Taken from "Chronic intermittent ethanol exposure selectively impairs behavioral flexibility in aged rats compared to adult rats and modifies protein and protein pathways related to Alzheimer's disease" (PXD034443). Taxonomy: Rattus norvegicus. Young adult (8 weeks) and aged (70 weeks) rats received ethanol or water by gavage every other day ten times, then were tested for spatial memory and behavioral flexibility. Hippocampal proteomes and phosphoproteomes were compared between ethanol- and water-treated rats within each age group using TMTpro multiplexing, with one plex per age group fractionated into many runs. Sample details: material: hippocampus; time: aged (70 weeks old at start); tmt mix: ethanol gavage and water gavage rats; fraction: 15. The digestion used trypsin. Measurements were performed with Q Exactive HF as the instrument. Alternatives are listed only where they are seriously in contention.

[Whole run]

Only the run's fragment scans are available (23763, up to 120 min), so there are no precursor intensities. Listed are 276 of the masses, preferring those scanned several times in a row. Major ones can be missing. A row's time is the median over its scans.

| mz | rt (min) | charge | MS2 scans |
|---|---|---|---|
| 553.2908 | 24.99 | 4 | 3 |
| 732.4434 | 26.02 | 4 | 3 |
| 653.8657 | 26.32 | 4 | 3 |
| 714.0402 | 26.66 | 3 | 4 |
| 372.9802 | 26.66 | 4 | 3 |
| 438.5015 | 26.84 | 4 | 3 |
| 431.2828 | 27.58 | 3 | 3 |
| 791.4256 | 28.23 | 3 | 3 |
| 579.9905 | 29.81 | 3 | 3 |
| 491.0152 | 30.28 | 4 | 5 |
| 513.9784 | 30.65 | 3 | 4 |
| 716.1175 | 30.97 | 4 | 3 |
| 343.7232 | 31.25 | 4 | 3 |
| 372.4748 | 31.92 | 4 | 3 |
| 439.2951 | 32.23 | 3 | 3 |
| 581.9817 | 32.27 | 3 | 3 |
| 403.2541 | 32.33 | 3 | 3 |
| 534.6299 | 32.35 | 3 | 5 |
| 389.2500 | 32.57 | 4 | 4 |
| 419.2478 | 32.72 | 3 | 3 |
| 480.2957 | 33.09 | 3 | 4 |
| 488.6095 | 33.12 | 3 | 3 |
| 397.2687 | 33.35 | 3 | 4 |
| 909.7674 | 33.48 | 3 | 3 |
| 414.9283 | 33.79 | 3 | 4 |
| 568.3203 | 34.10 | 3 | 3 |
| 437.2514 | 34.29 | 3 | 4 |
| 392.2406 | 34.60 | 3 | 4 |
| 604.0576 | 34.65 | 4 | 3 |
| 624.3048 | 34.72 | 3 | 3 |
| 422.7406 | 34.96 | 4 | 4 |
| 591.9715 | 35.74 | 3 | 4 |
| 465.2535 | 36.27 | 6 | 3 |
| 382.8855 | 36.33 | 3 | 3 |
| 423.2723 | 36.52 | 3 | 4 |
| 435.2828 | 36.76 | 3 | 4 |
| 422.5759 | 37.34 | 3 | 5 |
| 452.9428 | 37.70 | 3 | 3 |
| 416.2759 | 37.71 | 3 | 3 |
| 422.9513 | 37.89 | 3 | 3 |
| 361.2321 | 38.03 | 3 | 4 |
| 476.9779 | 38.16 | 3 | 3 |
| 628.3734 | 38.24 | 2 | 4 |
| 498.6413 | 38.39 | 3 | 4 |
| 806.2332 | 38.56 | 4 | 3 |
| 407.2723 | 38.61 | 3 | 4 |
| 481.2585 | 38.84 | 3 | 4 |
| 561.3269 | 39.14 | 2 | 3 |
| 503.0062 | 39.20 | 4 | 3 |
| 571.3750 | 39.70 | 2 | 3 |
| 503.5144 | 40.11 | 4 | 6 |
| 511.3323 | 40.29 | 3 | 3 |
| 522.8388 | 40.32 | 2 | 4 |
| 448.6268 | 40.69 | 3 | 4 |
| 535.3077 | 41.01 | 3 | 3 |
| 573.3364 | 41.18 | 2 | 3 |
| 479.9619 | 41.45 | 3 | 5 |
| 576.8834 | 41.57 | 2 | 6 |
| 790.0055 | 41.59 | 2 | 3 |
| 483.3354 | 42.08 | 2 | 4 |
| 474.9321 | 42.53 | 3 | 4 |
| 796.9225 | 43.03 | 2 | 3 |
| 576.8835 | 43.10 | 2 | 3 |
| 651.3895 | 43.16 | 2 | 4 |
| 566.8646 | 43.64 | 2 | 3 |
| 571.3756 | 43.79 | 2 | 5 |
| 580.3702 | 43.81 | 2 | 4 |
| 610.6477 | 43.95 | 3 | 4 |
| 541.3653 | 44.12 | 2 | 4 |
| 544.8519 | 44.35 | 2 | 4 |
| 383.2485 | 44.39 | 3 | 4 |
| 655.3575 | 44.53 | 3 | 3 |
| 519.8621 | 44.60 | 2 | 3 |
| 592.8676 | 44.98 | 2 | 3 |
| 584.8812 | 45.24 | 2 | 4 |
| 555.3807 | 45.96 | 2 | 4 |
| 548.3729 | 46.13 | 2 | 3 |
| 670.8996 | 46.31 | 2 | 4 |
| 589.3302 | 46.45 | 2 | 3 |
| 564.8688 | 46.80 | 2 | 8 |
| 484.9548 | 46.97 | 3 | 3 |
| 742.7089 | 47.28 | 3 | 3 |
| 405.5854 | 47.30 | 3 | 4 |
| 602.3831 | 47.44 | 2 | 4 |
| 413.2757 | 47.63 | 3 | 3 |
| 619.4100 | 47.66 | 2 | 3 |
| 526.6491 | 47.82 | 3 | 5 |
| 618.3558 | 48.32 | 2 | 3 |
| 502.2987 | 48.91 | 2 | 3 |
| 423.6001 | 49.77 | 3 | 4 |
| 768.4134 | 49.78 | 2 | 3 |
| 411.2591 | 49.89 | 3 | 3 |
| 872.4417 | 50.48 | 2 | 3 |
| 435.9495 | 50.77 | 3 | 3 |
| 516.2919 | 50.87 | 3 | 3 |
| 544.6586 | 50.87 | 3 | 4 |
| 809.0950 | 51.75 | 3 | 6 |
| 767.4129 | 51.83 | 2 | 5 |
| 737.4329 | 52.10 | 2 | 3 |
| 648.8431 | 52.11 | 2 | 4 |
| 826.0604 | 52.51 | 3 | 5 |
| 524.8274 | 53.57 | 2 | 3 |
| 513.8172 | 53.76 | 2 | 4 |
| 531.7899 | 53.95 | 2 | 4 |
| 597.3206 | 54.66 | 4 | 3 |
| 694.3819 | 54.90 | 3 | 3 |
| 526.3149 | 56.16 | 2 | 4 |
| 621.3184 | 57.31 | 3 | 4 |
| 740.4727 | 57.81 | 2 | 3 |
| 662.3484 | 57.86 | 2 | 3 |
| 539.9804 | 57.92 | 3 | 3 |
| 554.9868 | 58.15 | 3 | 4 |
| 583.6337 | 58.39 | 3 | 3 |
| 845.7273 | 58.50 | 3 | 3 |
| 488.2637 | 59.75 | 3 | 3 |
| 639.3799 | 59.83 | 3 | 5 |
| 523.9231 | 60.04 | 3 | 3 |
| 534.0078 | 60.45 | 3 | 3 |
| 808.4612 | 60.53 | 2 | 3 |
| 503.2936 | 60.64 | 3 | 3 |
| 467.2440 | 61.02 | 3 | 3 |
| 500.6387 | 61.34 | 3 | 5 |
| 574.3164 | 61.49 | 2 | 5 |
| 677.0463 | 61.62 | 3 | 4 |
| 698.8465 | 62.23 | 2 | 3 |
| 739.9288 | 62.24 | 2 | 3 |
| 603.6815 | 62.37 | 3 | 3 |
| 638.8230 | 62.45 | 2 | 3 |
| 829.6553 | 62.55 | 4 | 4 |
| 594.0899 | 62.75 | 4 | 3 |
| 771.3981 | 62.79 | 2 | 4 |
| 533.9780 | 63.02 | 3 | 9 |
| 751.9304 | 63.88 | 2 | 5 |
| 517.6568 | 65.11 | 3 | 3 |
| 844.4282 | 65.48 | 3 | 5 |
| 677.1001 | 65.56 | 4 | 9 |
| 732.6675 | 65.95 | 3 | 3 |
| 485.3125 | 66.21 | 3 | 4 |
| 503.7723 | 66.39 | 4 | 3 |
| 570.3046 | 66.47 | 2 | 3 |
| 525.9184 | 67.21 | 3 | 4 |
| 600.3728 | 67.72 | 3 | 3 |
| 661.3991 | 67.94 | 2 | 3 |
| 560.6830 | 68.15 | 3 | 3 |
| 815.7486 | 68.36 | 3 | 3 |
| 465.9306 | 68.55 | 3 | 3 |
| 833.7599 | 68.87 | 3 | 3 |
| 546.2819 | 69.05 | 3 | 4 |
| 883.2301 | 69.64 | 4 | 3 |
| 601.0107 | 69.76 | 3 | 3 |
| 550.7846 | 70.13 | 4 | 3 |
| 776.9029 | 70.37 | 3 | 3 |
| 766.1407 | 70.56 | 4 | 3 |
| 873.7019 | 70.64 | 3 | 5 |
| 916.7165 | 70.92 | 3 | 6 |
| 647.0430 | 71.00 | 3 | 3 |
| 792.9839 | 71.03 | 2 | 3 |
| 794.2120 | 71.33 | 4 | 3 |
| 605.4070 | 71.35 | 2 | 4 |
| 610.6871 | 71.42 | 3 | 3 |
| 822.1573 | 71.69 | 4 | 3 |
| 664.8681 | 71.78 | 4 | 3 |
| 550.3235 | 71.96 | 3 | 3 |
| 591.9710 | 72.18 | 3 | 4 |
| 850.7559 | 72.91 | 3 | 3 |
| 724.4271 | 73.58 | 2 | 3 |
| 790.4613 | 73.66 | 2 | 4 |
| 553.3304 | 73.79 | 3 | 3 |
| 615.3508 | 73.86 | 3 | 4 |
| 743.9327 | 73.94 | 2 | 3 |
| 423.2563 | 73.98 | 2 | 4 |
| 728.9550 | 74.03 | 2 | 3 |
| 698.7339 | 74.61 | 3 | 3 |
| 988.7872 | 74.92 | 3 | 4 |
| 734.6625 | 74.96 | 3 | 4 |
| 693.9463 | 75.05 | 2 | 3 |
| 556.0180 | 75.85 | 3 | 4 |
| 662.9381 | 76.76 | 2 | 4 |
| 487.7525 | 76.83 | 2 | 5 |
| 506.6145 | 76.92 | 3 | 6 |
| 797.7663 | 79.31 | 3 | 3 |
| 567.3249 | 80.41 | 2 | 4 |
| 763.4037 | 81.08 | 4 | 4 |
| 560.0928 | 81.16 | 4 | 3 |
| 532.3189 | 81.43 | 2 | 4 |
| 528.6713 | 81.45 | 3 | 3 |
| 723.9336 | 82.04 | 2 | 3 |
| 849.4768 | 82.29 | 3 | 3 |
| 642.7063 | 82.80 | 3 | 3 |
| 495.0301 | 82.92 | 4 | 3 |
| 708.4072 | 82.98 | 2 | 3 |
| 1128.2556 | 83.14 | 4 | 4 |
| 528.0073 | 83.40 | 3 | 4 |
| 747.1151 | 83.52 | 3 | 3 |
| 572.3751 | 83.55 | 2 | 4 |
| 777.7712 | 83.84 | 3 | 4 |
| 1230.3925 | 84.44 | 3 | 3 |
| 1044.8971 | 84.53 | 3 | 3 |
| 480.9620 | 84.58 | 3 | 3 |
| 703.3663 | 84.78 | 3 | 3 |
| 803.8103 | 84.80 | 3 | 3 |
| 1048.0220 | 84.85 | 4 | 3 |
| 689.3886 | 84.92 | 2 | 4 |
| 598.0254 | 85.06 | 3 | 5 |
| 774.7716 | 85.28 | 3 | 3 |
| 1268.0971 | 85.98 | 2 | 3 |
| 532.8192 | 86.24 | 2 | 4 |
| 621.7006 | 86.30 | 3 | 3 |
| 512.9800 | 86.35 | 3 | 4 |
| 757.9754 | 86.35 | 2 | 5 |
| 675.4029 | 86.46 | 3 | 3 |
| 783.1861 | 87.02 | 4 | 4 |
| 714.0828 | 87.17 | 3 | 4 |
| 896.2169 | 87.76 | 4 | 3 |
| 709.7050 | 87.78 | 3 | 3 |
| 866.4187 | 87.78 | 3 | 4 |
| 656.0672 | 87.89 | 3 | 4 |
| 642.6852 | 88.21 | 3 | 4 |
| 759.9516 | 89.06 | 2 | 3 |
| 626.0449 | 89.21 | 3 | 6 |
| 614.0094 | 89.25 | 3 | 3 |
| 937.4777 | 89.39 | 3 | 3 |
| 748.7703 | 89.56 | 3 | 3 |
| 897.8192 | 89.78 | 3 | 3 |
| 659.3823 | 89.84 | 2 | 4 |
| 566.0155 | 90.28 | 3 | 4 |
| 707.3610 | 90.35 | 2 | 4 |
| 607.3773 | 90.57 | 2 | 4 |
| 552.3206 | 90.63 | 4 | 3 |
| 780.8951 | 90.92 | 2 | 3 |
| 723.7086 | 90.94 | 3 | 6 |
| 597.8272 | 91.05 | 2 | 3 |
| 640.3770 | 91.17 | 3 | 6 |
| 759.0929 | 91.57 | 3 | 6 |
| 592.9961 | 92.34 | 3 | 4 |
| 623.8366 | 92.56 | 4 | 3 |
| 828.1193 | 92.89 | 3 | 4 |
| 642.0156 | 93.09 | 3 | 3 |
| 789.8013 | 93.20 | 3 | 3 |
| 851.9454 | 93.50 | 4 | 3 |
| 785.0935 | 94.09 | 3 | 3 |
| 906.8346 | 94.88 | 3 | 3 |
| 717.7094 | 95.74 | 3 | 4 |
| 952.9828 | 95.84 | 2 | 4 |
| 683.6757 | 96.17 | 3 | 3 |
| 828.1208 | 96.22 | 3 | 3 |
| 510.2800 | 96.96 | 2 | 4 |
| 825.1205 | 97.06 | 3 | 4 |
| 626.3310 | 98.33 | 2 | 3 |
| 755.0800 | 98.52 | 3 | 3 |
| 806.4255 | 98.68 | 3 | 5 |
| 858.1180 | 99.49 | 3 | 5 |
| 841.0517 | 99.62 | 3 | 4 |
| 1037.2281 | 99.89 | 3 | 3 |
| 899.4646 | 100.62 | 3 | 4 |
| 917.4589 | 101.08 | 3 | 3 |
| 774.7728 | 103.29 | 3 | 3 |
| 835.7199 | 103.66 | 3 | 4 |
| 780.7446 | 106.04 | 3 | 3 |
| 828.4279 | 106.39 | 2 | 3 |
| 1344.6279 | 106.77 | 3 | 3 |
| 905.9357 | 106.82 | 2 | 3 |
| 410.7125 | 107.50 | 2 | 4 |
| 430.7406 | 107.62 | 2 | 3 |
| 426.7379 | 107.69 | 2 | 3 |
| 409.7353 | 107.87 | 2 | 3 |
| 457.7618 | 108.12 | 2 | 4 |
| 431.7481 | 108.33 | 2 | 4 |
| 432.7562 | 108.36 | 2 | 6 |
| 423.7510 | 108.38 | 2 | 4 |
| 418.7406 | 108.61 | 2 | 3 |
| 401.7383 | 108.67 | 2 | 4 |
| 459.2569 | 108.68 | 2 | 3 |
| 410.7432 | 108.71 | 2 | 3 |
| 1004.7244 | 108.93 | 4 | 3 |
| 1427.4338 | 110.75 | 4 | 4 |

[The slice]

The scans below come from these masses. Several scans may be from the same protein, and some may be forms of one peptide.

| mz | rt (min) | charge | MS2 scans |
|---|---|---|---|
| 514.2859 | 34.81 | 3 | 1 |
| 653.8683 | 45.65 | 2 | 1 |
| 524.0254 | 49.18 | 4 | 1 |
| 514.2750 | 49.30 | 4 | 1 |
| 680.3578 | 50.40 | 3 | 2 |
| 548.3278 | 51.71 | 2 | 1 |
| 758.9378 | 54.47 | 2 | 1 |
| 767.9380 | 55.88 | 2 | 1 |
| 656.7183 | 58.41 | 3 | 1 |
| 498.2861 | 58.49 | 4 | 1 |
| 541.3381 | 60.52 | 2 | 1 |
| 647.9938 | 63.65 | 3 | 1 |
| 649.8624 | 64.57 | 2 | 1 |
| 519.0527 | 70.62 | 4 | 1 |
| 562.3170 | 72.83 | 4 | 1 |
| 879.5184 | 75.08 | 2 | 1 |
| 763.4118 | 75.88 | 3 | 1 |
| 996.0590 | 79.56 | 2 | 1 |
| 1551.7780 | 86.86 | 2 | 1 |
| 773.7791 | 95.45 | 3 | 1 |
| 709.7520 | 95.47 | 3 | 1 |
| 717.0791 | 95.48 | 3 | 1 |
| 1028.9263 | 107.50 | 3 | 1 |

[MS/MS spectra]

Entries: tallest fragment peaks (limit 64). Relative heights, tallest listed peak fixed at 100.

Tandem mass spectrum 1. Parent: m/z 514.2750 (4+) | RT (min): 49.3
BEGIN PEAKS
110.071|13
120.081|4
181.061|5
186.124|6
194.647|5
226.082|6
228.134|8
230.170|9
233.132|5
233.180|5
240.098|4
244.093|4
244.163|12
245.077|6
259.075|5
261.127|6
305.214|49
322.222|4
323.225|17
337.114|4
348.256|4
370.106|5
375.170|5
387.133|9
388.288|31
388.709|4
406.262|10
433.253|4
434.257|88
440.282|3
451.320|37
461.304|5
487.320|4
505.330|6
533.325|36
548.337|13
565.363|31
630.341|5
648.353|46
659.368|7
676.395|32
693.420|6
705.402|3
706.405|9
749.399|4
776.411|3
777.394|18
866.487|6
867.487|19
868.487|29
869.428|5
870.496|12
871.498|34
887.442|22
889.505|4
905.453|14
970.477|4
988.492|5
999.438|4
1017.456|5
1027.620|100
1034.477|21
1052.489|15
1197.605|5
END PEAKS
Peak labels: 451.320 y1 +K[+304.2071]; 565.363 y2 +N; 676.395 y3 +Q[-17.0265]; 889.505 y5 +NV; 434.257 b1 +[+304.2071]-E; 533.325 b2 +V; 648.353 b3 +D; 777.394 b4 +E; 905.453 b5 +Q; 1052.489 b6 +M[+15.9949]; 548.337 y2-NH3; 659.368 y3-NH3; 630.341 b3-H2O; 887.442 b5-H2O; 988.492 b6-CH4SO; 1034.477 b6-H2O; 406.262 a1; 505.330 a2; 749.399 a4; 226.082 internal-Q[-17.0265]N; 228.134 internal-LN; 233.132 internal-M[+15.9949]L-CO; 245.077 internal-DE; 261.127 internal-M[+15.9949]L; 375.170 internal-M[+15.9949]LN; 305.214 tag ion
Ranked matches:
1) [+304.2071]-EVDEQM[+15.9949]LNVQ[-17.0265]NK[+304.2071], 35%
2) [+304.2071]-EVDEQM[+15.9949]LN[-17.0265]VQNK[+304.2071], 30%
3) [+304.2071]-EVDEQM[+15.9949]LNVQN[-17.0265]K[+304.2071], 5%
Localization is not certain.
Source protein: Tubulin beta-2A chain (Tubb2a, P85108) (or a close relative), if the peptide is right

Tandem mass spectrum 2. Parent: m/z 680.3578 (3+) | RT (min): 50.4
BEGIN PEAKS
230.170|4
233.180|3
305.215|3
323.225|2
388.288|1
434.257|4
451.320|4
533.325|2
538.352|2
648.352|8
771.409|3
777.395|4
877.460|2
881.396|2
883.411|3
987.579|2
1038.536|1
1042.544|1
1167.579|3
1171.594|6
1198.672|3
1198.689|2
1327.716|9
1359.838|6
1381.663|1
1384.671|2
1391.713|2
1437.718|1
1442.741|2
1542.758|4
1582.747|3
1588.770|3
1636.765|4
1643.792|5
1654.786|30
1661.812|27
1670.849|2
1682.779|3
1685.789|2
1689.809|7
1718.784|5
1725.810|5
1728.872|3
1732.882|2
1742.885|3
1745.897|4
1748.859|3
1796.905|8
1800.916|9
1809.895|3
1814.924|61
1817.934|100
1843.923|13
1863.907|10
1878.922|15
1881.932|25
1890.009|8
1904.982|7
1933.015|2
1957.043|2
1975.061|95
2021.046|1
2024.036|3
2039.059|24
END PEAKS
Peak labels: none made
Ranked matches: unknown

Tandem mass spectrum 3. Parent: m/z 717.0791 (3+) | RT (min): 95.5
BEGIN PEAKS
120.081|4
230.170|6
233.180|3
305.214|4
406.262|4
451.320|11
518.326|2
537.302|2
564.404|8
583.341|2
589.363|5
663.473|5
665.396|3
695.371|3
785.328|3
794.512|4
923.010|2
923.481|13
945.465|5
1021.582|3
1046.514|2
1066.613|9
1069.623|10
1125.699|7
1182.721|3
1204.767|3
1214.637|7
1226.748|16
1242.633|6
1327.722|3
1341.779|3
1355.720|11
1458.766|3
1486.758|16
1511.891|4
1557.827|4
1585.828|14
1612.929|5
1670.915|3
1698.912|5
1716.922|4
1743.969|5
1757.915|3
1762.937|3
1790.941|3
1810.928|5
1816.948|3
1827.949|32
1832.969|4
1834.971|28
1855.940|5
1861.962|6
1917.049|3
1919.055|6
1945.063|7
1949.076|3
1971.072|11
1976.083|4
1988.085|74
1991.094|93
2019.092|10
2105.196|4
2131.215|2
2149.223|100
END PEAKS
Peak labels: 451.320 y1 +K[+304.2071]; 564.404 y2 +I; 663.473 y3 +V; 794.512 y4 +M; 1204.767 y8; 1341.779 y9 +D[+21.9819]; 1511.891 y11 +GL; 1612.929 y12 +T; 1743.969 y13 +M; 406.262 b1 +[+304.2071]-T; 537.302 b2 +M; 695.371 b4 +TG; 945.465 b6 +LD[+21.9819]; 1046.514 b7 +T; 1242.633 b9 +PV; 1355.720 b10 +L; 1486.758 b11 +M; 1585.828 b12 +V; 1698.912 b13 +I; 1214.637 a9; 1327.722 a10; 1458.766 a11; 1557.827 a12; 1670.915 a13; 2149.223 prec; 305.214 tag ion
Ranked matches:
1) [+304.2071]-TMTGLDTPVLMVIK[+304.2071] with a sodium ion in place of a proton (+21.982 Da); the site is not settled, 90%
Source protein: Oxidation resistance protein 1 (Oxr1, Q4V8B0)

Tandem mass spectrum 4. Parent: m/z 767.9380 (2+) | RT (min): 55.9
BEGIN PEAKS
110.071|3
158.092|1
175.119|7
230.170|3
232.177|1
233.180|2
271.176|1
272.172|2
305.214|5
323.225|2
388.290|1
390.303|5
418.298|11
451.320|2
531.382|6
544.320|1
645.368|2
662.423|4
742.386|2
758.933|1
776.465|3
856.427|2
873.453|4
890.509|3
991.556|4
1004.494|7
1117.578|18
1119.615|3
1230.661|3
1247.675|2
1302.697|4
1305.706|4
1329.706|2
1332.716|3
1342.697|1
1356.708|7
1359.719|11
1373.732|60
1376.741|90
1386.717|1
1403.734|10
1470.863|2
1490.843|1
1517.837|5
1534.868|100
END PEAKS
Peak labels: 175.119 y1 +R; 544.320 y4 +QQL; 645.368 y5 +T; 873.453 y7 +NN; 1004.494 y8 +M; 1117.578 y9 +L; 418.298 b1 +[+304.2071]-I; 531.382 b2 +L; 662.423 b3 +M; 776.465 b4 +N; 890.509 b5 +N; 991.556 b6 +T; 1119.615 b7 +Q; 1247.675 b8 +Q; 158.092 y1-NH3; 271.176 y2-NH3; 742.386 y6-NH3; 856.427 y7-NH3; 390.303 a1; 758.933 prec-H2O++; 1534.868 prec; 305.214 tag ion
Ranked matches:
1) [+304.2071]-ILMNNTQQLR, 99%
Source protein: Protein unc-13 homolog A (Unc13a, Q62768)

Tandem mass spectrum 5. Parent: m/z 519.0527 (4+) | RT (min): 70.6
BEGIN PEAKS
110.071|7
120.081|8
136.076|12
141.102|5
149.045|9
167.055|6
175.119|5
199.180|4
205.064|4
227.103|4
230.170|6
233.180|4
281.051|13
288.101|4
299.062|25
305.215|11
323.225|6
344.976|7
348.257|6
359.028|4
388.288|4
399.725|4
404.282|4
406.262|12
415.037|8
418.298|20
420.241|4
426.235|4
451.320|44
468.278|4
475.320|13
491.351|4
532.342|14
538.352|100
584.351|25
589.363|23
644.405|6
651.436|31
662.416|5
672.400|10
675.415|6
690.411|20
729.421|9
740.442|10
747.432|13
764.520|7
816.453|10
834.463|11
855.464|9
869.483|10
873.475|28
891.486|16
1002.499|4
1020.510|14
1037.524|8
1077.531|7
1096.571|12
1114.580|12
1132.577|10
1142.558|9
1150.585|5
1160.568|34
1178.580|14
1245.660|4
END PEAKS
Peak labels: 451.320 y1 +K[+304.2071]; 538.352 y2 +S; 651.436 y3 +I; 764.520 y4 +L; 418.298 b1 +[+304.2071]-L; 475.320 b2 +G; 532.342 b3 +G; 589.363 b4 +G; 690.411 b5 +T; 747.432 b6 +G; 834.463 b7 +S; 891.486 b8 +G; 672.400 b5-H2O; 729.421 b6-H2O; 816.453 b7-H2O; 873.475 b8-H2O; 1020.510 b9-H2O; 1077.531 b10-H2O; 1178.580 b11-H2O; 662.416 a5; 205.064 internal-GM[+15.9949]; 305.215 tag ion
Ranked matches:
1) [+304.2071]-LGGGTGSGM[+15.9949]GTLLISK[+304.2071], 99%
Source protein: Tubulin beta-2A chain (Tubb2a, P85108) (or a close relative)

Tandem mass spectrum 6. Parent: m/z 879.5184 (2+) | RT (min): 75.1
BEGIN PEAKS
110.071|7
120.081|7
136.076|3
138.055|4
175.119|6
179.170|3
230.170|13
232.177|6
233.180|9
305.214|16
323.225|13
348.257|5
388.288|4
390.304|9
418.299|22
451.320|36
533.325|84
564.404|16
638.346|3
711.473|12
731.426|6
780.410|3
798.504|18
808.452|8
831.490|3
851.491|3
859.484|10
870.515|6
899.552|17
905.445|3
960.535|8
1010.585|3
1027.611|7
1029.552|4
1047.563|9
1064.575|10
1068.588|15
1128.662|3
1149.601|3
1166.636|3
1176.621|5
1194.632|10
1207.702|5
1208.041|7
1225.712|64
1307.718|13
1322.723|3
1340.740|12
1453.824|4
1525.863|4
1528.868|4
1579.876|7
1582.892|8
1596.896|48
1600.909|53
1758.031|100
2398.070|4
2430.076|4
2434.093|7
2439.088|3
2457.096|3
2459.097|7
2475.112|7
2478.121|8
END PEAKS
Peak labels: 451.320 y1 +K[+304.2071]; 564.404 y2 +L; 711.473 y3 +F; 798.504 y4 +S; 899.552 y5 +T; 1027.611 y6 +Q; 1128.662 y7 +T; 1225.712 y8 +P; 1340.740 y9 +D; 418.299 b1 +[+304.2071]-L; 533.325 b2 +D; 731.426 b4 +PT; 859.484 b5 +Q; 960.535 b6 +T; 1047.563 b7 +S; 1194.632 b8 +F; 1307.718 b9 +L; 1010.585 y6-NH3; 1207.702 y8-H2O; 1322.723 y9-H2O; 1029.552 b7-H2O; 1176.621 b8-H2O; 390.304 a1; 831.490 a5; 1166.636 a8; 870.515 prec-H2O++; 1758.031 prec; 120.081 imm. F; 305.214 tag ion
Ranked matches:
1) [+304.2071]-LDPTQTSFLK[+304.2071], 99%
Source protein: Protein NDRG2 (Ndrg2, Q8VBU2)

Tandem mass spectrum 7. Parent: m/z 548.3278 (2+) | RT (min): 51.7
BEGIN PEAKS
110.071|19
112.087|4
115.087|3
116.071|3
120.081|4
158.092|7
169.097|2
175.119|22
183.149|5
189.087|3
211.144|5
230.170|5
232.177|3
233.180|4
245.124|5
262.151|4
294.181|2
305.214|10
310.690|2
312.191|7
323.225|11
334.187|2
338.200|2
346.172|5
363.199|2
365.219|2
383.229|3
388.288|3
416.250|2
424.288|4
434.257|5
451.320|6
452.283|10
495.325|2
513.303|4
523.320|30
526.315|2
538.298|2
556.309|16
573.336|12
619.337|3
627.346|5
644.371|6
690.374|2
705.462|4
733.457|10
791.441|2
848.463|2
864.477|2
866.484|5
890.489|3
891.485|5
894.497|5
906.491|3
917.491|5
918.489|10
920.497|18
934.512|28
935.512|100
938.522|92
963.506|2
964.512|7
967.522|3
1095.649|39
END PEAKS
Peak labels: 175.119 y1 +R; 262.151 y2 +S; 363.199 y3 +T; 573.336 y5 +PL; 644.371 y6 +A; 452.283 b1 +[+304.2071]-F; 523.320 b2 +A; 733.457 b4 +PL; 158.092 y1-NH3; 245.124 y2-NH3; 346.172 y3-NH3; 556.309 y5-NH3; 627.346 y6-NH3; 424.288 a1; 495.325 a2; 705.462 a4; 1095.649 prec; 294.181 internal-PLT-H2O; 312.191 internal-PLT; 383.229 internal-APLT; 112.087 imm. R-NH3; 120.081 imm. F; 305.214 tag ion
Ranked matches:
1) [+304.2071]-FAPLTSR, 98%
Source protein: Tubulin beta-2A chain (Tubb2a, P85108) (or a close relative)

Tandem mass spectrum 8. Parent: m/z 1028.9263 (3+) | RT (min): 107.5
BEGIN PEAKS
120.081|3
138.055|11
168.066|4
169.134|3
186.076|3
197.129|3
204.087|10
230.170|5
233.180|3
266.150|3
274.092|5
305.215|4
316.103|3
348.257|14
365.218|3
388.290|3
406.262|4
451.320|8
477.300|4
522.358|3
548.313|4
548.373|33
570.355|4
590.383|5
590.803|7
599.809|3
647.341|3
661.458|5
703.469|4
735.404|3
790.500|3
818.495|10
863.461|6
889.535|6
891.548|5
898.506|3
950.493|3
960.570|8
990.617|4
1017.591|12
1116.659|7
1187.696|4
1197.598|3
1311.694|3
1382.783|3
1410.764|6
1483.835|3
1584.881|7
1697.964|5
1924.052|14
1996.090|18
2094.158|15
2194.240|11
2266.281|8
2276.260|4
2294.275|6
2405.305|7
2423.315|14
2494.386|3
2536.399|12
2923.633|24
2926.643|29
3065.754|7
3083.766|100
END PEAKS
Peak labels: none made
Ranked matches: no reliable match

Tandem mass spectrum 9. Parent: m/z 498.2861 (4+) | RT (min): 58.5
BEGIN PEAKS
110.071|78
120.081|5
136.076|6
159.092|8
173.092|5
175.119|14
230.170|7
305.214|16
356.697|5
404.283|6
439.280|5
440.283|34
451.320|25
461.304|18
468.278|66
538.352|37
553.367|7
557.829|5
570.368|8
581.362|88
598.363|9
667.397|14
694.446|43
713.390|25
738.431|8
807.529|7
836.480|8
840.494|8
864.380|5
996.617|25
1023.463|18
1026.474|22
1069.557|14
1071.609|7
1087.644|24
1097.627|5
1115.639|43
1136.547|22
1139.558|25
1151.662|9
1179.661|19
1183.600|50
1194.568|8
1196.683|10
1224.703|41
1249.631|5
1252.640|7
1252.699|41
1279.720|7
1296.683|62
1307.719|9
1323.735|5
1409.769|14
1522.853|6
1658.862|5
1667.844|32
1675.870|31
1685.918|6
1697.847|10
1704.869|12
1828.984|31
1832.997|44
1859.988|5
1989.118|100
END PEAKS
Peak labels: none made
Ranked matches: no peptide assigned

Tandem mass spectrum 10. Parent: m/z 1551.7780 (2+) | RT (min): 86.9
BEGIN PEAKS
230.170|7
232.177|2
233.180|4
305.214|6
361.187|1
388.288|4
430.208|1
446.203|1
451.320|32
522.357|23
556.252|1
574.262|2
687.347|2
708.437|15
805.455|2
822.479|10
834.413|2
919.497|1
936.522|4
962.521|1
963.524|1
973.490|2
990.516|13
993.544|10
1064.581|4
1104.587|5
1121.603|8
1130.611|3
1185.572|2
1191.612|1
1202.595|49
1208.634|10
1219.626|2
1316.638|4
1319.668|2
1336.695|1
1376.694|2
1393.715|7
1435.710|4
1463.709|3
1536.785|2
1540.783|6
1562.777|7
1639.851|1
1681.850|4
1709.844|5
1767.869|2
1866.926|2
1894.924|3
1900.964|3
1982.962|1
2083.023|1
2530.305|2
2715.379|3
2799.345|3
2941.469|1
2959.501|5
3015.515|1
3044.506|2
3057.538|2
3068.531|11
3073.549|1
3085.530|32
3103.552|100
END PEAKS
Peak labels: 451.320 y1 +K[+304.2071]; 522.357 y2 +A; 708.437 y3 +W; 822.479 y4 +N; 936.522 y5 +N; 993.544 y6 +G; 1064.581 y7 +A; 1121.603 y8 +G; 1208.634 y9 +S; 1336.695 y10 +Q; 1393.715 y11 +G; 1540.783 y12 +F; 1639.851 y13 +V; 1900.964 y15 +NF; 3015.515 y25; 446.203 b5; 574.262 b6 +Q; 687.347 b7 +I; 834.413 b8 +F; 990.516 b9 +R; 1202.595 b11 +PD; 1316.638 b12 +N; 1463.709 b13 +F; 1562.777 b14 +V; 1709.844 b15 +F; 1894.924 b17 +GQ; 805.455 y4-NH3; 919.497 y5-NH3; 1191.612 y9-NH3; 1319.668 y10-NH3; 1376.694 y11-NH3; 2941.469 y24-NH3; 556.252 b6-H2O; 973.490 b9-NH3; 1185.572 b11-NH3; 962.521 a9; 1435.710 a13; 1681.850 a15; 1866.926 a17; 361.187 internal-NFV; 430.208 internal-PFGQ; 305.214 tag ion
Ranked matches:
1) SGPFGQIFRPDNFVFGQSGAGNNWAK[+304.2071], 99%
Source protein: Tubulin beta-2A chain (Tubb2a, P85108) (or a close relative)

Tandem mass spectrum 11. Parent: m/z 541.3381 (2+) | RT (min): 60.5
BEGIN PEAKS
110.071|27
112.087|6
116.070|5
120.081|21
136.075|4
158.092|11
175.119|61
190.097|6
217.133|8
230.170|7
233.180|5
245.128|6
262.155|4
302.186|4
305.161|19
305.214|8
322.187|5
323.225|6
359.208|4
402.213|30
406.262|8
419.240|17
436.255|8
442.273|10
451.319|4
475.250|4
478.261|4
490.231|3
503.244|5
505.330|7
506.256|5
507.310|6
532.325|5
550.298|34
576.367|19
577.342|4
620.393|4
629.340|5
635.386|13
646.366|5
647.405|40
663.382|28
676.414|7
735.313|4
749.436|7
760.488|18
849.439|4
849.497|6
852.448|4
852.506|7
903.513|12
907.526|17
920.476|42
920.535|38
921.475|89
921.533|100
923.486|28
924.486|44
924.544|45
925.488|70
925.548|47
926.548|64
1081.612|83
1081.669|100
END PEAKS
Peak labels: 175.119 y1 +R; 322.187 y2 +F; 577.342 y5 +AAI; 676.414 y6 +V; 406.262 b1 +[+304.2071]-T; 505.330 b2 +V; 576.367 b3 +A; 647.405 b4 +A; 760.488 b5 +I; 158.092 y1-NH3; 305.161 y2-NH3; 1081.669 prec; 112.087 imm. R-NH3; 120.081 imm. F; 305.214 tag ion
Ranked matches:
1) [+304.2071]-TVAAIFR, 99%
Source protein: Tubulin beta-2A chain (Tubb2a, P85108) (or a close relative)

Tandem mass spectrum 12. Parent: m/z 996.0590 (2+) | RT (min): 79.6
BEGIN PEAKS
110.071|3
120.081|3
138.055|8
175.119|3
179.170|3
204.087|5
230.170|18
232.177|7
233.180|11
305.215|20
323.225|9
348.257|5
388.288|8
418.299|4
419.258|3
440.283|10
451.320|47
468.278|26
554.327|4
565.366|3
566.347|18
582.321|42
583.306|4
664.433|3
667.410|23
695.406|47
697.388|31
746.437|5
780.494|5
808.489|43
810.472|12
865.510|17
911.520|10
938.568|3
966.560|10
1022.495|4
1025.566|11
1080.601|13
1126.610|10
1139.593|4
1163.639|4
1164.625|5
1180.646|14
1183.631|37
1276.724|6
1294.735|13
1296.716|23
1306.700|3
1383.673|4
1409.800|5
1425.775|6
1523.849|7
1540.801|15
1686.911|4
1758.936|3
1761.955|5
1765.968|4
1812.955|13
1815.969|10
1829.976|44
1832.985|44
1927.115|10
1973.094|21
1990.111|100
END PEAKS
Peak labels: 451.320 y1 +K[+304.2071]; 566.347 y2 +D; 697.388 y3 +M; 810.472 y4 +I; 911.520 y5 +T; 1025.566 y6 +N; 1126.610 y7 +T; 1183.631 y8 +G; 1296.716 y9 +L; 1409.800 y10 +I; 1523.849 y11 +N; 468.278 b1 +[+304.2071]-Y; 582.321 b2 +N; 695.406 b3 +I; 808.489 b4 +L; 865.510 b5 +G; 966.560 b6 +T; 1080.601 b7 +N; 1294.735 b9 +TI; 1425.775 b10 +M; 1540.801 b11 +D; 1163.639 b8-H2O; 1164.625 b8-NH3; 1276.724 b9-H2O; 440.283 a1; 554.327 a2; 667.410 a3; 780.494 a4; 938.568 a6; 305.215 tag ion
Ranked matches:
1) [+304.2071]-YNILGTNTIMDK[+304.2071], 99%
Source protein: Heterogeneous nuclear ribonucleoprotein U (Hnrnpu, Q6IMY8)

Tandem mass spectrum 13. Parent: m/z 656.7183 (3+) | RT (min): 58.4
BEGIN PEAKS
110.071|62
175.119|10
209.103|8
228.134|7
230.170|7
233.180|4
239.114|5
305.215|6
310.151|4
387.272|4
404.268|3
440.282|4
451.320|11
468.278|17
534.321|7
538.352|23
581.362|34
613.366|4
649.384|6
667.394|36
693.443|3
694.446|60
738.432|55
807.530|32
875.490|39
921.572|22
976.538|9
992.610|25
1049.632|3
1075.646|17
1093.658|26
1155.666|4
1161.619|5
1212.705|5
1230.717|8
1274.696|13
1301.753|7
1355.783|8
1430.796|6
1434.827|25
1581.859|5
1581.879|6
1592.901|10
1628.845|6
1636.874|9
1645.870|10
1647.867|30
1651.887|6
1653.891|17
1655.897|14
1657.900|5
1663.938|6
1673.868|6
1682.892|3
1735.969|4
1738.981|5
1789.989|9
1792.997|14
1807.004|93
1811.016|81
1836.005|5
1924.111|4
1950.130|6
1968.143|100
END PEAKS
Peak labels: 451.320 y1 +K[+304.2071]; 538.352 y2 +S; 667.394 y3 +E; 738.432 y4 +A; 875.490 y5 +H; 976.538 y6 +T; 1161.619 y8 +NA; 1274.696 y9 +L; 468.278 b1 +[+304.2071]-Y; 581.362 b2 +L; 694.446 b3 +I; 807.530 b4 +L; 921.572 b5 +N; 992.610 b6 +A; 1093.658 b7 +T; 1230.717 b8 +H; 1301.753 b9 +A; 1430.796 b10 +E; 649.384 y3-H2O; 1075.646 b7-H2O; 1212.705 b8-H2O; 440.282 a1; 1968.143 prec; 209.103 internal-HA; 228.134 internal-LN; 239.114 internal-TH; 310.151 internal-ATH; 110.071 imm. H; 305.215 tag ion
Ranked matches:
1) [+304.2071]-YLILNATHAESK[+304.2071], 99%
Source protein: 14-3-3 protein beta/alpha (Ywhab, P35213)

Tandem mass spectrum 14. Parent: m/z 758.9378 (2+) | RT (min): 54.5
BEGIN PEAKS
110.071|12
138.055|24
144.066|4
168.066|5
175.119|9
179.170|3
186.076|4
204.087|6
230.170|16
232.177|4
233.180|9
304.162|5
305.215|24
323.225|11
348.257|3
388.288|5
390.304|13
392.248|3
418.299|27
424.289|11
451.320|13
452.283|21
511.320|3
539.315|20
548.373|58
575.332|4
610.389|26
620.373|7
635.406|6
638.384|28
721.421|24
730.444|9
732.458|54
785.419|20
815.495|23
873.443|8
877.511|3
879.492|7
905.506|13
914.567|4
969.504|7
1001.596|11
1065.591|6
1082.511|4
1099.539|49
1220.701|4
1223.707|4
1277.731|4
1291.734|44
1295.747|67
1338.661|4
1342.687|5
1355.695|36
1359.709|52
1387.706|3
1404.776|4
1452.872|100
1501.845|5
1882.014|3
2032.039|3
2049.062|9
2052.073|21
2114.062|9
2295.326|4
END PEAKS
Peak labels: 451.320 y1 +K[+304.2071]; 548.373 y2 +P; 635.406 y3 +S; 732.458 y4 +P; 879.492 y5 +M[+15.9949]; 1065.591 y7 +SV; 452.283 b1 +[+304.2071]-F; 539.315 b2 +S; 638.384 b3 +V; 785.419 b4 +M[+15.9949]; 969.504 b6 +PS; 815.495 y5-CH4SO; 914.567 y6-CH4SO; 1001.596 y7-CH4SO; 620.373 b3-H2O; 721.421 b4-CH4SO; 905.506 b6-CH4SO; 424.289 a1; 511.320 a2; 610.389 a3; 305.215 tag ion
Ranked matches:
1) [+304.2071]-FSVM[+15.9949]PSPK[+304.2071], 99%
Source protein: Tubulin beta-2A chain (Tubb2a, P85108) (or a close relative)

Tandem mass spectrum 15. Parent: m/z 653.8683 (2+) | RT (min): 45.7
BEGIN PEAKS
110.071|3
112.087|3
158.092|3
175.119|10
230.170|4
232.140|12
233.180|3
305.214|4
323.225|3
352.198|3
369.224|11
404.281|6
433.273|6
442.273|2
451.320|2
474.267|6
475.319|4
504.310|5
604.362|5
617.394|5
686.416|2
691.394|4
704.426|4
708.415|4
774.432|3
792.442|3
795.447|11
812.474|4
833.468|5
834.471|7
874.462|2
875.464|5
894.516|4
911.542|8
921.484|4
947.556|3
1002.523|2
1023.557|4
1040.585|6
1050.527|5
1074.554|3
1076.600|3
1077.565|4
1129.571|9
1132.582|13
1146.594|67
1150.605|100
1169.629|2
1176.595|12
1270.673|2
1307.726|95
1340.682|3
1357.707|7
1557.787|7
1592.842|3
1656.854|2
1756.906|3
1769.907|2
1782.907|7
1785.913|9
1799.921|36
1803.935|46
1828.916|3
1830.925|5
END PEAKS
Peak labels: 175.119 y1 +R; 232.140 y2 +G; 474.267 y4 +IE; 874.462 y8; 433.273 b1 +[+304.2071]-Q; 504.310 b2 +A; 617.394 b3 +L; 704.426 b4 +S; 833.468 b5 +E; 158.092 y1-NH3; 686.416 b4-H2O; 112.087 imm. R-NH3; 305.214 tag ion
Ranked matches:
1) [+304.2071]-QALSEIEGR, 90%
Source protein: Syntaxin 3, isoform CRA_a (Stx3, A6I0B5)
Looks chimeric with: [+304.2071]-VAESTEEVSSLRPPR, charge 3, m/z 654.36; its peaks: 369.224 y3; 475.319 b2; 604.362 b3; 691.394 b4; 792.442 b5; 812.474 y7; 911.542 y8; 921.484 b6; 1040.585 y9; 1050.527 b7; 1169.629 y10; 1270.673 y11; 1357.707 y12; 1557.787 y14; 1592.842 b12

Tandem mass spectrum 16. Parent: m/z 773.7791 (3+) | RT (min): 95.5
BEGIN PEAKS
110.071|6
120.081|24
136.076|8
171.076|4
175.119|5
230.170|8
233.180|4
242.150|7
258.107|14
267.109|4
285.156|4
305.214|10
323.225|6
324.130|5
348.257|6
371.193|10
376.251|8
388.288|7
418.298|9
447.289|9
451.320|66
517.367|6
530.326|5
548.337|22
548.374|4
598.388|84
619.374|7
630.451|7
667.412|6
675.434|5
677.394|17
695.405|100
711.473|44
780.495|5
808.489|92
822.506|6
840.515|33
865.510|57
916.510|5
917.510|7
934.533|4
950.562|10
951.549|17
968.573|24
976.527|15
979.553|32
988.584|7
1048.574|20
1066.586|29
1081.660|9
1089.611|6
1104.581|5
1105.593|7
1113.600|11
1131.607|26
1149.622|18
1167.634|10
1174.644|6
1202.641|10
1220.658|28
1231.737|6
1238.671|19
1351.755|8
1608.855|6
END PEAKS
Peak labels: 451.320 y1 +K[+304.2071]; 598.388 y2 +F; 711.473 y3 +L; 840.515 y4 +E; 968.573 y5 +Q; 1081.660 y6 +I; 376.251 b1 +[+304.2071]-A; 447.289 b2 +A; 548.337 b3 +T; 695.405 b4 +F; 808.489 b5 +I; 865.510 b6 +G; 979.553 b7 +N; 1066.586 b8 +S; 1167.634 b9 +T; 1238.671 b10 +A; 1351.755 b11 +I; 1608.855 b13 +QE; 822.506 y4-H2O; 950.562 y5-H2O; 951.549 y5-NH3; 530.326 b3-H2O; 677.394 b4-H2O; 1048.574 b8-H2O; 1149.622 b9-H2O; 1220.658 b10-H2O; 348.257 a1; 667.412 a4; 780.495 a5; 242.150 internal-IQ; 258.107 internal-QE; 285.156 internal-IGN; 371.193 internal-IQE; 120.081 imm. F; 305.214 tag ion
Ranked matches:
1) [+304.2071]-AATFIGNSTAIQELFK[+304.2071], 99%
Source protein: a variant or close relative of Tubulin beta-2A chain (Tubb2a, P85108)

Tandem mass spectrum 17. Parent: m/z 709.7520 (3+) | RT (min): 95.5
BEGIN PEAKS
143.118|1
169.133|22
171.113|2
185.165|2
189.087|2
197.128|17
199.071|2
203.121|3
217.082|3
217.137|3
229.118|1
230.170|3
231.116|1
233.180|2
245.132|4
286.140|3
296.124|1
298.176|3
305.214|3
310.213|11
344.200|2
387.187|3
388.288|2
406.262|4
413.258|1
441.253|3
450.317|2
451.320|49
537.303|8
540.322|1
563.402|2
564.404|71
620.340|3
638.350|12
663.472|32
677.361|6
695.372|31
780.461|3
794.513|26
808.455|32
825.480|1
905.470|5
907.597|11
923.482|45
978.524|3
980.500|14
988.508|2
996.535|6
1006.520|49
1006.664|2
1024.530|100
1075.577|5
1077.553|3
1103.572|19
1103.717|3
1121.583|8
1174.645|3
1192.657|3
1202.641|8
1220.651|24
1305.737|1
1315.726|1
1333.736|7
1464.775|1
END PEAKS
Compared with scan 3, the neutral mass is about 21.98 Da lighter. Shared peaks include scan 3's b1, b2, b4, y1, y2, y3 and y4. Shifted by that mass: scan 3's b6 to 923.482, b7 to 1024.530, b9 to 1220.651, b10 to 1333.736, b11 to 1464.775.
Peak labels: 451.320 y1 +K[+304.2071]; 564.404 y2 +I; 663.472 y3 +V; 794.513 y4 +M; 907.597 y5 +L; 1006.664 y6 +V; 1103.717 y7 +P; 406.262 b1 +[+304.2071]-T; 537.303 b2 +M; 638.350 b3 +T; 695.372 b4 +G; 808.455 b5 +L; 923.482 b6 +D; 1024.530 b7 +T; 1121.583 b8 +P; 1220.651 b9 +V; 1333.736 b10 +L; 1464.775 b11 +M; 620.340 b3-H2O; 677.361 b4-H2O; 905.470 b6-H2O; 1006.520 b7-H2O; 1103.572 b8-H2O; 1202.641 b9-H2O; 1315.726 b10-H2O; 780.461 a5; 996.535 a7; 1192.657 a9; 1305.737 a10; 143.118 internal-GL-CO; 169.133 internal-PV-CO; 171.113 internal-GL; 189.087 internal-DT-CO; 197.128 internal-PV; 199.071 internal-DT-H2O; 203.121 internal-MV-CO; 217.082 internal-DT; 217.137 internal-LM-CO; 229.118 internal-LD; 231.116 internal-MV; 245.132 internal-LM; 286.140 internal-GLD; 298.176 internal-TPV; 310.213 internal-PVL; 344.200 internal-VLM; 387.187 internal-TGLD; 441.253 internal-PVLM; 540.322 internal-PVLMV; 305.214 tag ion
Ranked matches:
1) [+304.2071]-TMTGLDTPVLMVIK[+304.2071], 99%
Source protein: Oxidation resistance protein 1 (Oxr1, Q4V8B0)

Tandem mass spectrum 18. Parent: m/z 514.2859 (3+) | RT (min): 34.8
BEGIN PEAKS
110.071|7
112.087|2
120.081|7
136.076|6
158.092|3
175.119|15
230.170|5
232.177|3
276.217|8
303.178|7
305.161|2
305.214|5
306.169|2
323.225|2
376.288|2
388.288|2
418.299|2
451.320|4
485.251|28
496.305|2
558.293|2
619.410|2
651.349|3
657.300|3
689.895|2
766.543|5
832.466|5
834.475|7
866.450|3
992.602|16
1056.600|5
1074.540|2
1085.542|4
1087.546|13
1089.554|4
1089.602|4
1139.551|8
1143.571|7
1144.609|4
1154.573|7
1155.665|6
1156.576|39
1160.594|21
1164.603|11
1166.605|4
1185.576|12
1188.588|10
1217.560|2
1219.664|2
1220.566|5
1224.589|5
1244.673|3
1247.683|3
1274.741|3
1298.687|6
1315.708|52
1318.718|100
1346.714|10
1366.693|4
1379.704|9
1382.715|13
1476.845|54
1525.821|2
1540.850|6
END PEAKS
Peak labels: 175.119 y1 +R; 485.251 y3 +YF; 657.300 y5 +GD; 1089.602 y6 +K[+304.2071]; 1056.600 b4; 1219.664 b5 +Y; 158.092 y1-NH3; 305.161 y2-NH3; 992.602 b4-CH4SO; 1155.665 b5-CH4SO; 1540.850 prec; 112.087 imm. R-NH3; 120.081 imm. F; 136.076 imm. Y; 305.214 tag ion
Ranked matches:
1) [+304.2071]-M[+15.9949]K[+304.2071]GDYFR, 90%
Source protein: 14-3-3 protein beta/alpha (Ywhab, P35213) (or a close relative)

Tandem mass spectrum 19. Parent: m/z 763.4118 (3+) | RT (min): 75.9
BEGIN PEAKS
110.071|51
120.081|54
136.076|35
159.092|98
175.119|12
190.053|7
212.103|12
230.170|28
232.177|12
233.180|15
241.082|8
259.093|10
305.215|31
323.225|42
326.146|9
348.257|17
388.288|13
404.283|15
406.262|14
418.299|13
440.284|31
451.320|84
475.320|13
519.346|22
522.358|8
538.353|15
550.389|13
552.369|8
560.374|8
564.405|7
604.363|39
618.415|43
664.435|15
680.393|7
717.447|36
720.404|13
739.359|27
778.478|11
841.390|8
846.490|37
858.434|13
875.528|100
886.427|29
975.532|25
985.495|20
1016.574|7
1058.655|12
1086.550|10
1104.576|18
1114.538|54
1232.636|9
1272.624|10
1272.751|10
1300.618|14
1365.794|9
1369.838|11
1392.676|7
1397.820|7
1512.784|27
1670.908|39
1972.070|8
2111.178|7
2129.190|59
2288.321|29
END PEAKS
Peak labels: 451.320 y1 +K[+304.2071]; 550.389 y2 +V; 664.435 y3 +N; 778.478 y4 +N; 875.528 y5 +P; 739.359 b4; 886.427 b5 +F; 985.495 b6 +V; 1114.538 b7 +E; 1300.618 b8 +W; 858.434 a5; 1086.550 a7; 1272.624 a8; 326.146 internal-PNN; 120.081 imm. F; 136.076 imm. Y; 159.092 imm. W; 305.215 tag ion
Ranked matches:
1) [+304.2071]-N[-17.0265]SSYFVEWIPNNVK[+304.2071], 70%
Source protein: Tubulin beta-2A chain (Tubb2a, P85108) (or a close relative), if the peptide is right

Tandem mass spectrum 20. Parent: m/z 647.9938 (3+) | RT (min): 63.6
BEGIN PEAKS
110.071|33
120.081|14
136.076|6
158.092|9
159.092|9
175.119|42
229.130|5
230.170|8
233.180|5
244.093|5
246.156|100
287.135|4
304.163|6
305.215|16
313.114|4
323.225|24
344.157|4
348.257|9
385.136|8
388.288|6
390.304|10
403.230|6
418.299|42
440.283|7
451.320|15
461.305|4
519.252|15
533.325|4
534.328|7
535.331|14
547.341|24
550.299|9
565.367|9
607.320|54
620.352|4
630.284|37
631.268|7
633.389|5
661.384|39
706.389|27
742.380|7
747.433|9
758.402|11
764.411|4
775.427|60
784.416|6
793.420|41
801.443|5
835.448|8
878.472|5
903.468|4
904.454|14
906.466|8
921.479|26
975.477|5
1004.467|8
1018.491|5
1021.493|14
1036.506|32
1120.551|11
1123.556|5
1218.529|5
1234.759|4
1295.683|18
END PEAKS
Peak labels: 175.119 y1 +R; 304.163 y2 +E; 403.230 y3 +V; 550.299 y4 +F; 607.320 y5 +G; 706.389 y6 +V; 793.420 y7 +S; 921.479 y8 +Q; 1036.506 y9 +D; 418.299 b1 +[+304.2071]-I; 547.341 b2 +E; 661.384 b3 +N; 775.427 b4 +N; 906.466 b5 +M; 1021.493 b6 +D; 158.092 y1-NH3; 287.135 y2-NH3; 903.468 y8-H2O; 904.454 y8-NH3; 1018.491 y9-H2O; 758.402 b4-NH3; 1004.467 b6-NH3; 390.304 a1; 633.389 a3; 747.433 a4; 878.472 a5; 244.093 internal-EN; 120.081 imm. F; 305.215 tag ion
Ranked matches:
1) [+304.2071]-IENNMDQSVGFVER, 99%
Source protein: Syntaxin 3, isoform CRA_a (Stx3, A6I0B5)

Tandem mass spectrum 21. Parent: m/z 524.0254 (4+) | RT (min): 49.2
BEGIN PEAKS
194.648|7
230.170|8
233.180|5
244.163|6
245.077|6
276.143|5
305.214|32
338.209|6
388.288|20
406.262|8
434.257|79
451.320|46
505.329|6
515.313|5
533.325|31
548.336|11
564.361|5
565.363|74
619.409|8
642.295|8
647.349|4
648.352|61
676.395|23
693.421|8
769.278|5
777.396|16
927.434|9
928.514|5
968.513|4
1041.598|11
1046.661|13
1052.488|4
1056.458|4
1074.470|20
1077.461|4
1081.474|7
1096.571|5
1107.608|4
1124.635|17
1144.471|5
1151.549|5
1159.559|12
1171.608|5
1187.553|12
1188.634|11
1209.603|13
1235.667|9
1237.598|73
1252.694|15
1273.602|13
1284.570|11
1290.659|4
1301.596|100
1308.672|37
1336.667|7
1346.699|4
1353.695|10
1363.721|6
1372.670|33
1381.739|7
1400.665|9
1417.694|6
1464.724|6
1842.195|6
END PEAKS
Peak labels: none made
Ranked matches: unassigned

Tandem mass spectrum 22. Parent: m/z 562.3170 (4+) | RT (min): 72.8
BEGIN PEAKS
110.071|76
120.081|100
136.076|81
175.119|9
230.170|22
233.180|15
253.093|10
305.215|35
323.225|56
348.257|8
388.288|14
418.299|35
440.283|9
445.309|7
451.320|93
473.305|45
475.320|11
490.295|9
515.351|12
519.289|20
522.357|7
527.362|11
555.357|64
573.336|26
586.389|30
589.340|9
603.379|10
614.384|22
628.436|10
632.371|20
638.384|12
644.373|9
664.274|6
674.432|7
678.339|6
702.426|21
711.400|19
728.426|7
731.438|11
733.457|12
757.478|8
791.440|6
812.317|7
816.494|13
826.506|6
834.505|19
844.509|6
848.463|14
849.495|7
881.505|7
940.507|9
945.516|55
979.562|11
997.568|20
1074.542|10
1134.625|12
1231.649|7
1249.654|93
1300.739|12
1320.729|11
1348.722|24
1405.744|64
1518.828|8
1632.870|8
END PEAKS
Peak labels: 451.320 y1 +K[+304.2071]; 614.384 y2 +Y; 728.426 y3 +N; 473.305 b2 +[+304.2071]-PA; 586.389 b3 +I; 733.457 b4 +F; 834.505 b5 +T; 997.568 b6 +Y; 1134.625 b7 +H; 1249.654 b8 +D; 1348.722 b9 +V; 1405.744 b10 +G; 1518.828 b11 +L; 1632.870 b12 +N; 711.400 y3-NH3; 881.505 y5-NH3; 816.494 b5-H2O; 979.562 b6-H2O; 1231.649 b8-H2O; 445.309 a2; 1320.729 a9; 253.093 internal-HD; 110.071 imm. H; 120.081 imm. F; 136.076 imm. Y; 305.215 tag ion
Ranked matches:
1) [+304.2071]-PAIFTYHDVGLNYK[+304.2071], 99%
Source protein: Protein NDRG2 (Ndrg2, Q8VBU2)

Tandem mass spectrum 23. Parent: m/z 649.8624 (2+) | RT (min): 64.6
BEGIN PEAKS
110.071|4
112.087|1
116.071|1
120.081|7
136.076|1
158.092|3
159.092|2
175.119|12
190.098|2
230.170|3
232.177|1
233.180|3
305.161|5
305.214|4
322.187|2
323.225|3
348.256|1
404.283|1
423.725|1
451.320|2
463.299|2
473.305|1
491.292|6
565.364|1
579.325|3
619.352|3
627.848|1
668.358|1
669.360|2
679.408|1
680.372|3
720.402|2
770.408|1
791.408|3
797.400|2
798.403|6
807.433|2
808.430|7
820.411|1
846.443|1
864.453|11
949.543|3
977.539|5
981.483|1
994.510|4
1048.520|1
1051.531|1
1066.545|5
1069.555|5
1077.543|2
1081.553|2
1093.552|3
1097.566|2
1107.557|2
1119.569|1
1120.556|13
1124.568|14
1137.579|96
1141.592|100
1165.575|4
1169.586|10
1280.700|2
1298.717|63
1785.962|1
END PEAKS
Peak labels: 175.119 y1 +R; 322.187 y2 +F; 579.325 y5 +SGI; 680.372 y6 +T; 808.430 y7 +Q; 491.292 b1 +[+304.2071]-W; 619.352 b2 +Q; 720.402 b3 +T; 807.433 b4 +S; 864.453 b5 +G; 977.539 b6 +I; 158.092 y1-NH3; 305.161 y2-NH3; 791.408 y7-NH3; 846.443 b5-H2O; 463.299 a1; 949.543 a6; 1298.717 prec; 112.087 imm. R-NH3; 120.081 imm. F; 159.092 imm. W; 305.214 tag ion
Ranked matches:
1) [+304.2071]-WQTSGIFR, 99%
Source protein: Protein unc-13 homolog A (Unc13a, Q62768)

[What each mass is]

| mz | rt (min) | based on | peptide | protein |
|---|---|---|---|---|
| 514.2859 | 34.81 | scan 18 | [+304.2071]-M[+15.9949]K[+304.2071]GDYFR | Ywhab (or a close relative) |
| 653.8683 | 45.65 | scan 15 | [+304.2071]-QALSEIEGR | Stx3 |
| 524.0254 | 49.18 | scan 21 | not assigned | - |
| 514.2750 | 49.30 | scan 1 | [+304.2071]-EVDEQM[+15.9949]LNVQ[-17.0265]NK[+304.2071] (only a guess) | Tubb2a (or a close relative), if the peptide is right |
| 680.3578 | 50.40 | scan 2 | not assigned | - |
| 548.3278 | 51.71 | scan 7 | [+304.2071]-FAPLTSR | Tubb2a (or a close relative) |
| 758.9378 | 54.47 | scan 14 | [+304.2071]-FSVM[+15.9949]PSPK[+304.2071] | Tubb2a (or a close relative) |
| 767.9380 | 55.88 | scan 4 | [+304.2071]-ILMNNTQQLR | Unc13a |
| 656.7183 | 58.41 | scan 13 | [+304.2071]-YLILNATHAESK[+304.2071] | Ywhab |
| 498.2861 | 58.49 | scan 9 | not assigned | - |
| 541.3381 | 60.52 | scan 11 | [+304.2071]-TVAAIFR | Tubb2a (or a close relative) |
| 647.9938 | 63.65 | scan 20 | [+304.2071]-IENNMDQSVGFVER | Stx3 |
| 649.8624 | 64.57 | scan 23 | [+304.2071]-WQTSGIFR | Unc13a |
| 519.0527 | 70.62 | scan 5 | [+304.2071]-LGGGTGSGM[+15.9949]GTLLISK[+304.2071] | Tubb2a (or a close relative) |
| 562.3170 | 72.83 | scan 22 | [+304.2071]-PAIFTYHDVGLNYK[+304.2071] | Ndrg2 |
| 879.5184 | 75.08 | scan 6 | [+304.2071]-LDPTQTSFLK[+304.2071] | Ndrg2 |
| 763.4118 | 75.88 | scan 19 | [+304.2071]-N[-17.0265]SSYFVEWIPNNVK[+304.2071] (uncertain) | Tubb2a (or a close relative), if the peptide is right |
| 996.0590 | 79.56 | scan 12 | [+304.2071]-YNILGTNTIMDK[+304.2071] | Hnrnpu |
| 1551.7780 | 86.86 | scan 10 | SGPFGQIFRPDNFVFGQSGAGNNWAK[+304.2071] | Tubb2a (or a close relative) |
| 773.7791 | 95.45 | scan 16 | [+304.2071]-AATFIGNSTAIQELFK[+304.2071] | a variant or close relative of Tubb2a |
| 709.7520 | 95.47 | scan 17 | [+304.2071]-TMTGLDTPVLMVIK[+304.2071] | Oxr1 |
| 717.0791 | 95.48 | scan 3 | [+304.2071]-TMTGLDTPVLMVIK[+304.2071] with a sodium ion in place of a proton (+21.982 Da); the site is not settled | Oxr1 |
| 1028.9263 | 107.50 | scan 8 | not assigned | - |

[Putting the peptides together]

- Scans 4 and 23: 2 peptides of Protein unc-13 homolog A (Unc13a, Q62768). These scans cover residues 1267-1276 and 1591-1598 of its 1735 residues.
- Scans 5, 7, 10, 11, 14 and 16: 6 peptides of Tubulin beta-2A chain (Tubb2a, P85108) or of its close relatives. Scans 1 and 19 may belong here too.
- Scans 6 and 22: 2 peptides of Protein NDRG2 (Ndrg2, Q8VBU2). These scans cover residues 63-76 and 278-287 of its 371 residues.
- Scans 13 and 18: 2 peptides of 14-3-3 protein beta/alpha (Ywhab, P35213). These scans cover residues 106-117 and 123-129 of its 246 residues. 1 of the peptides could also come from a close relative.
- Scans 15 and 20: 2 peptides of Syntaxin 3, isoform CRA_a (Stx3, A6I0B5). These scans cover residues 189-197 and 269-282 of its 326 residues.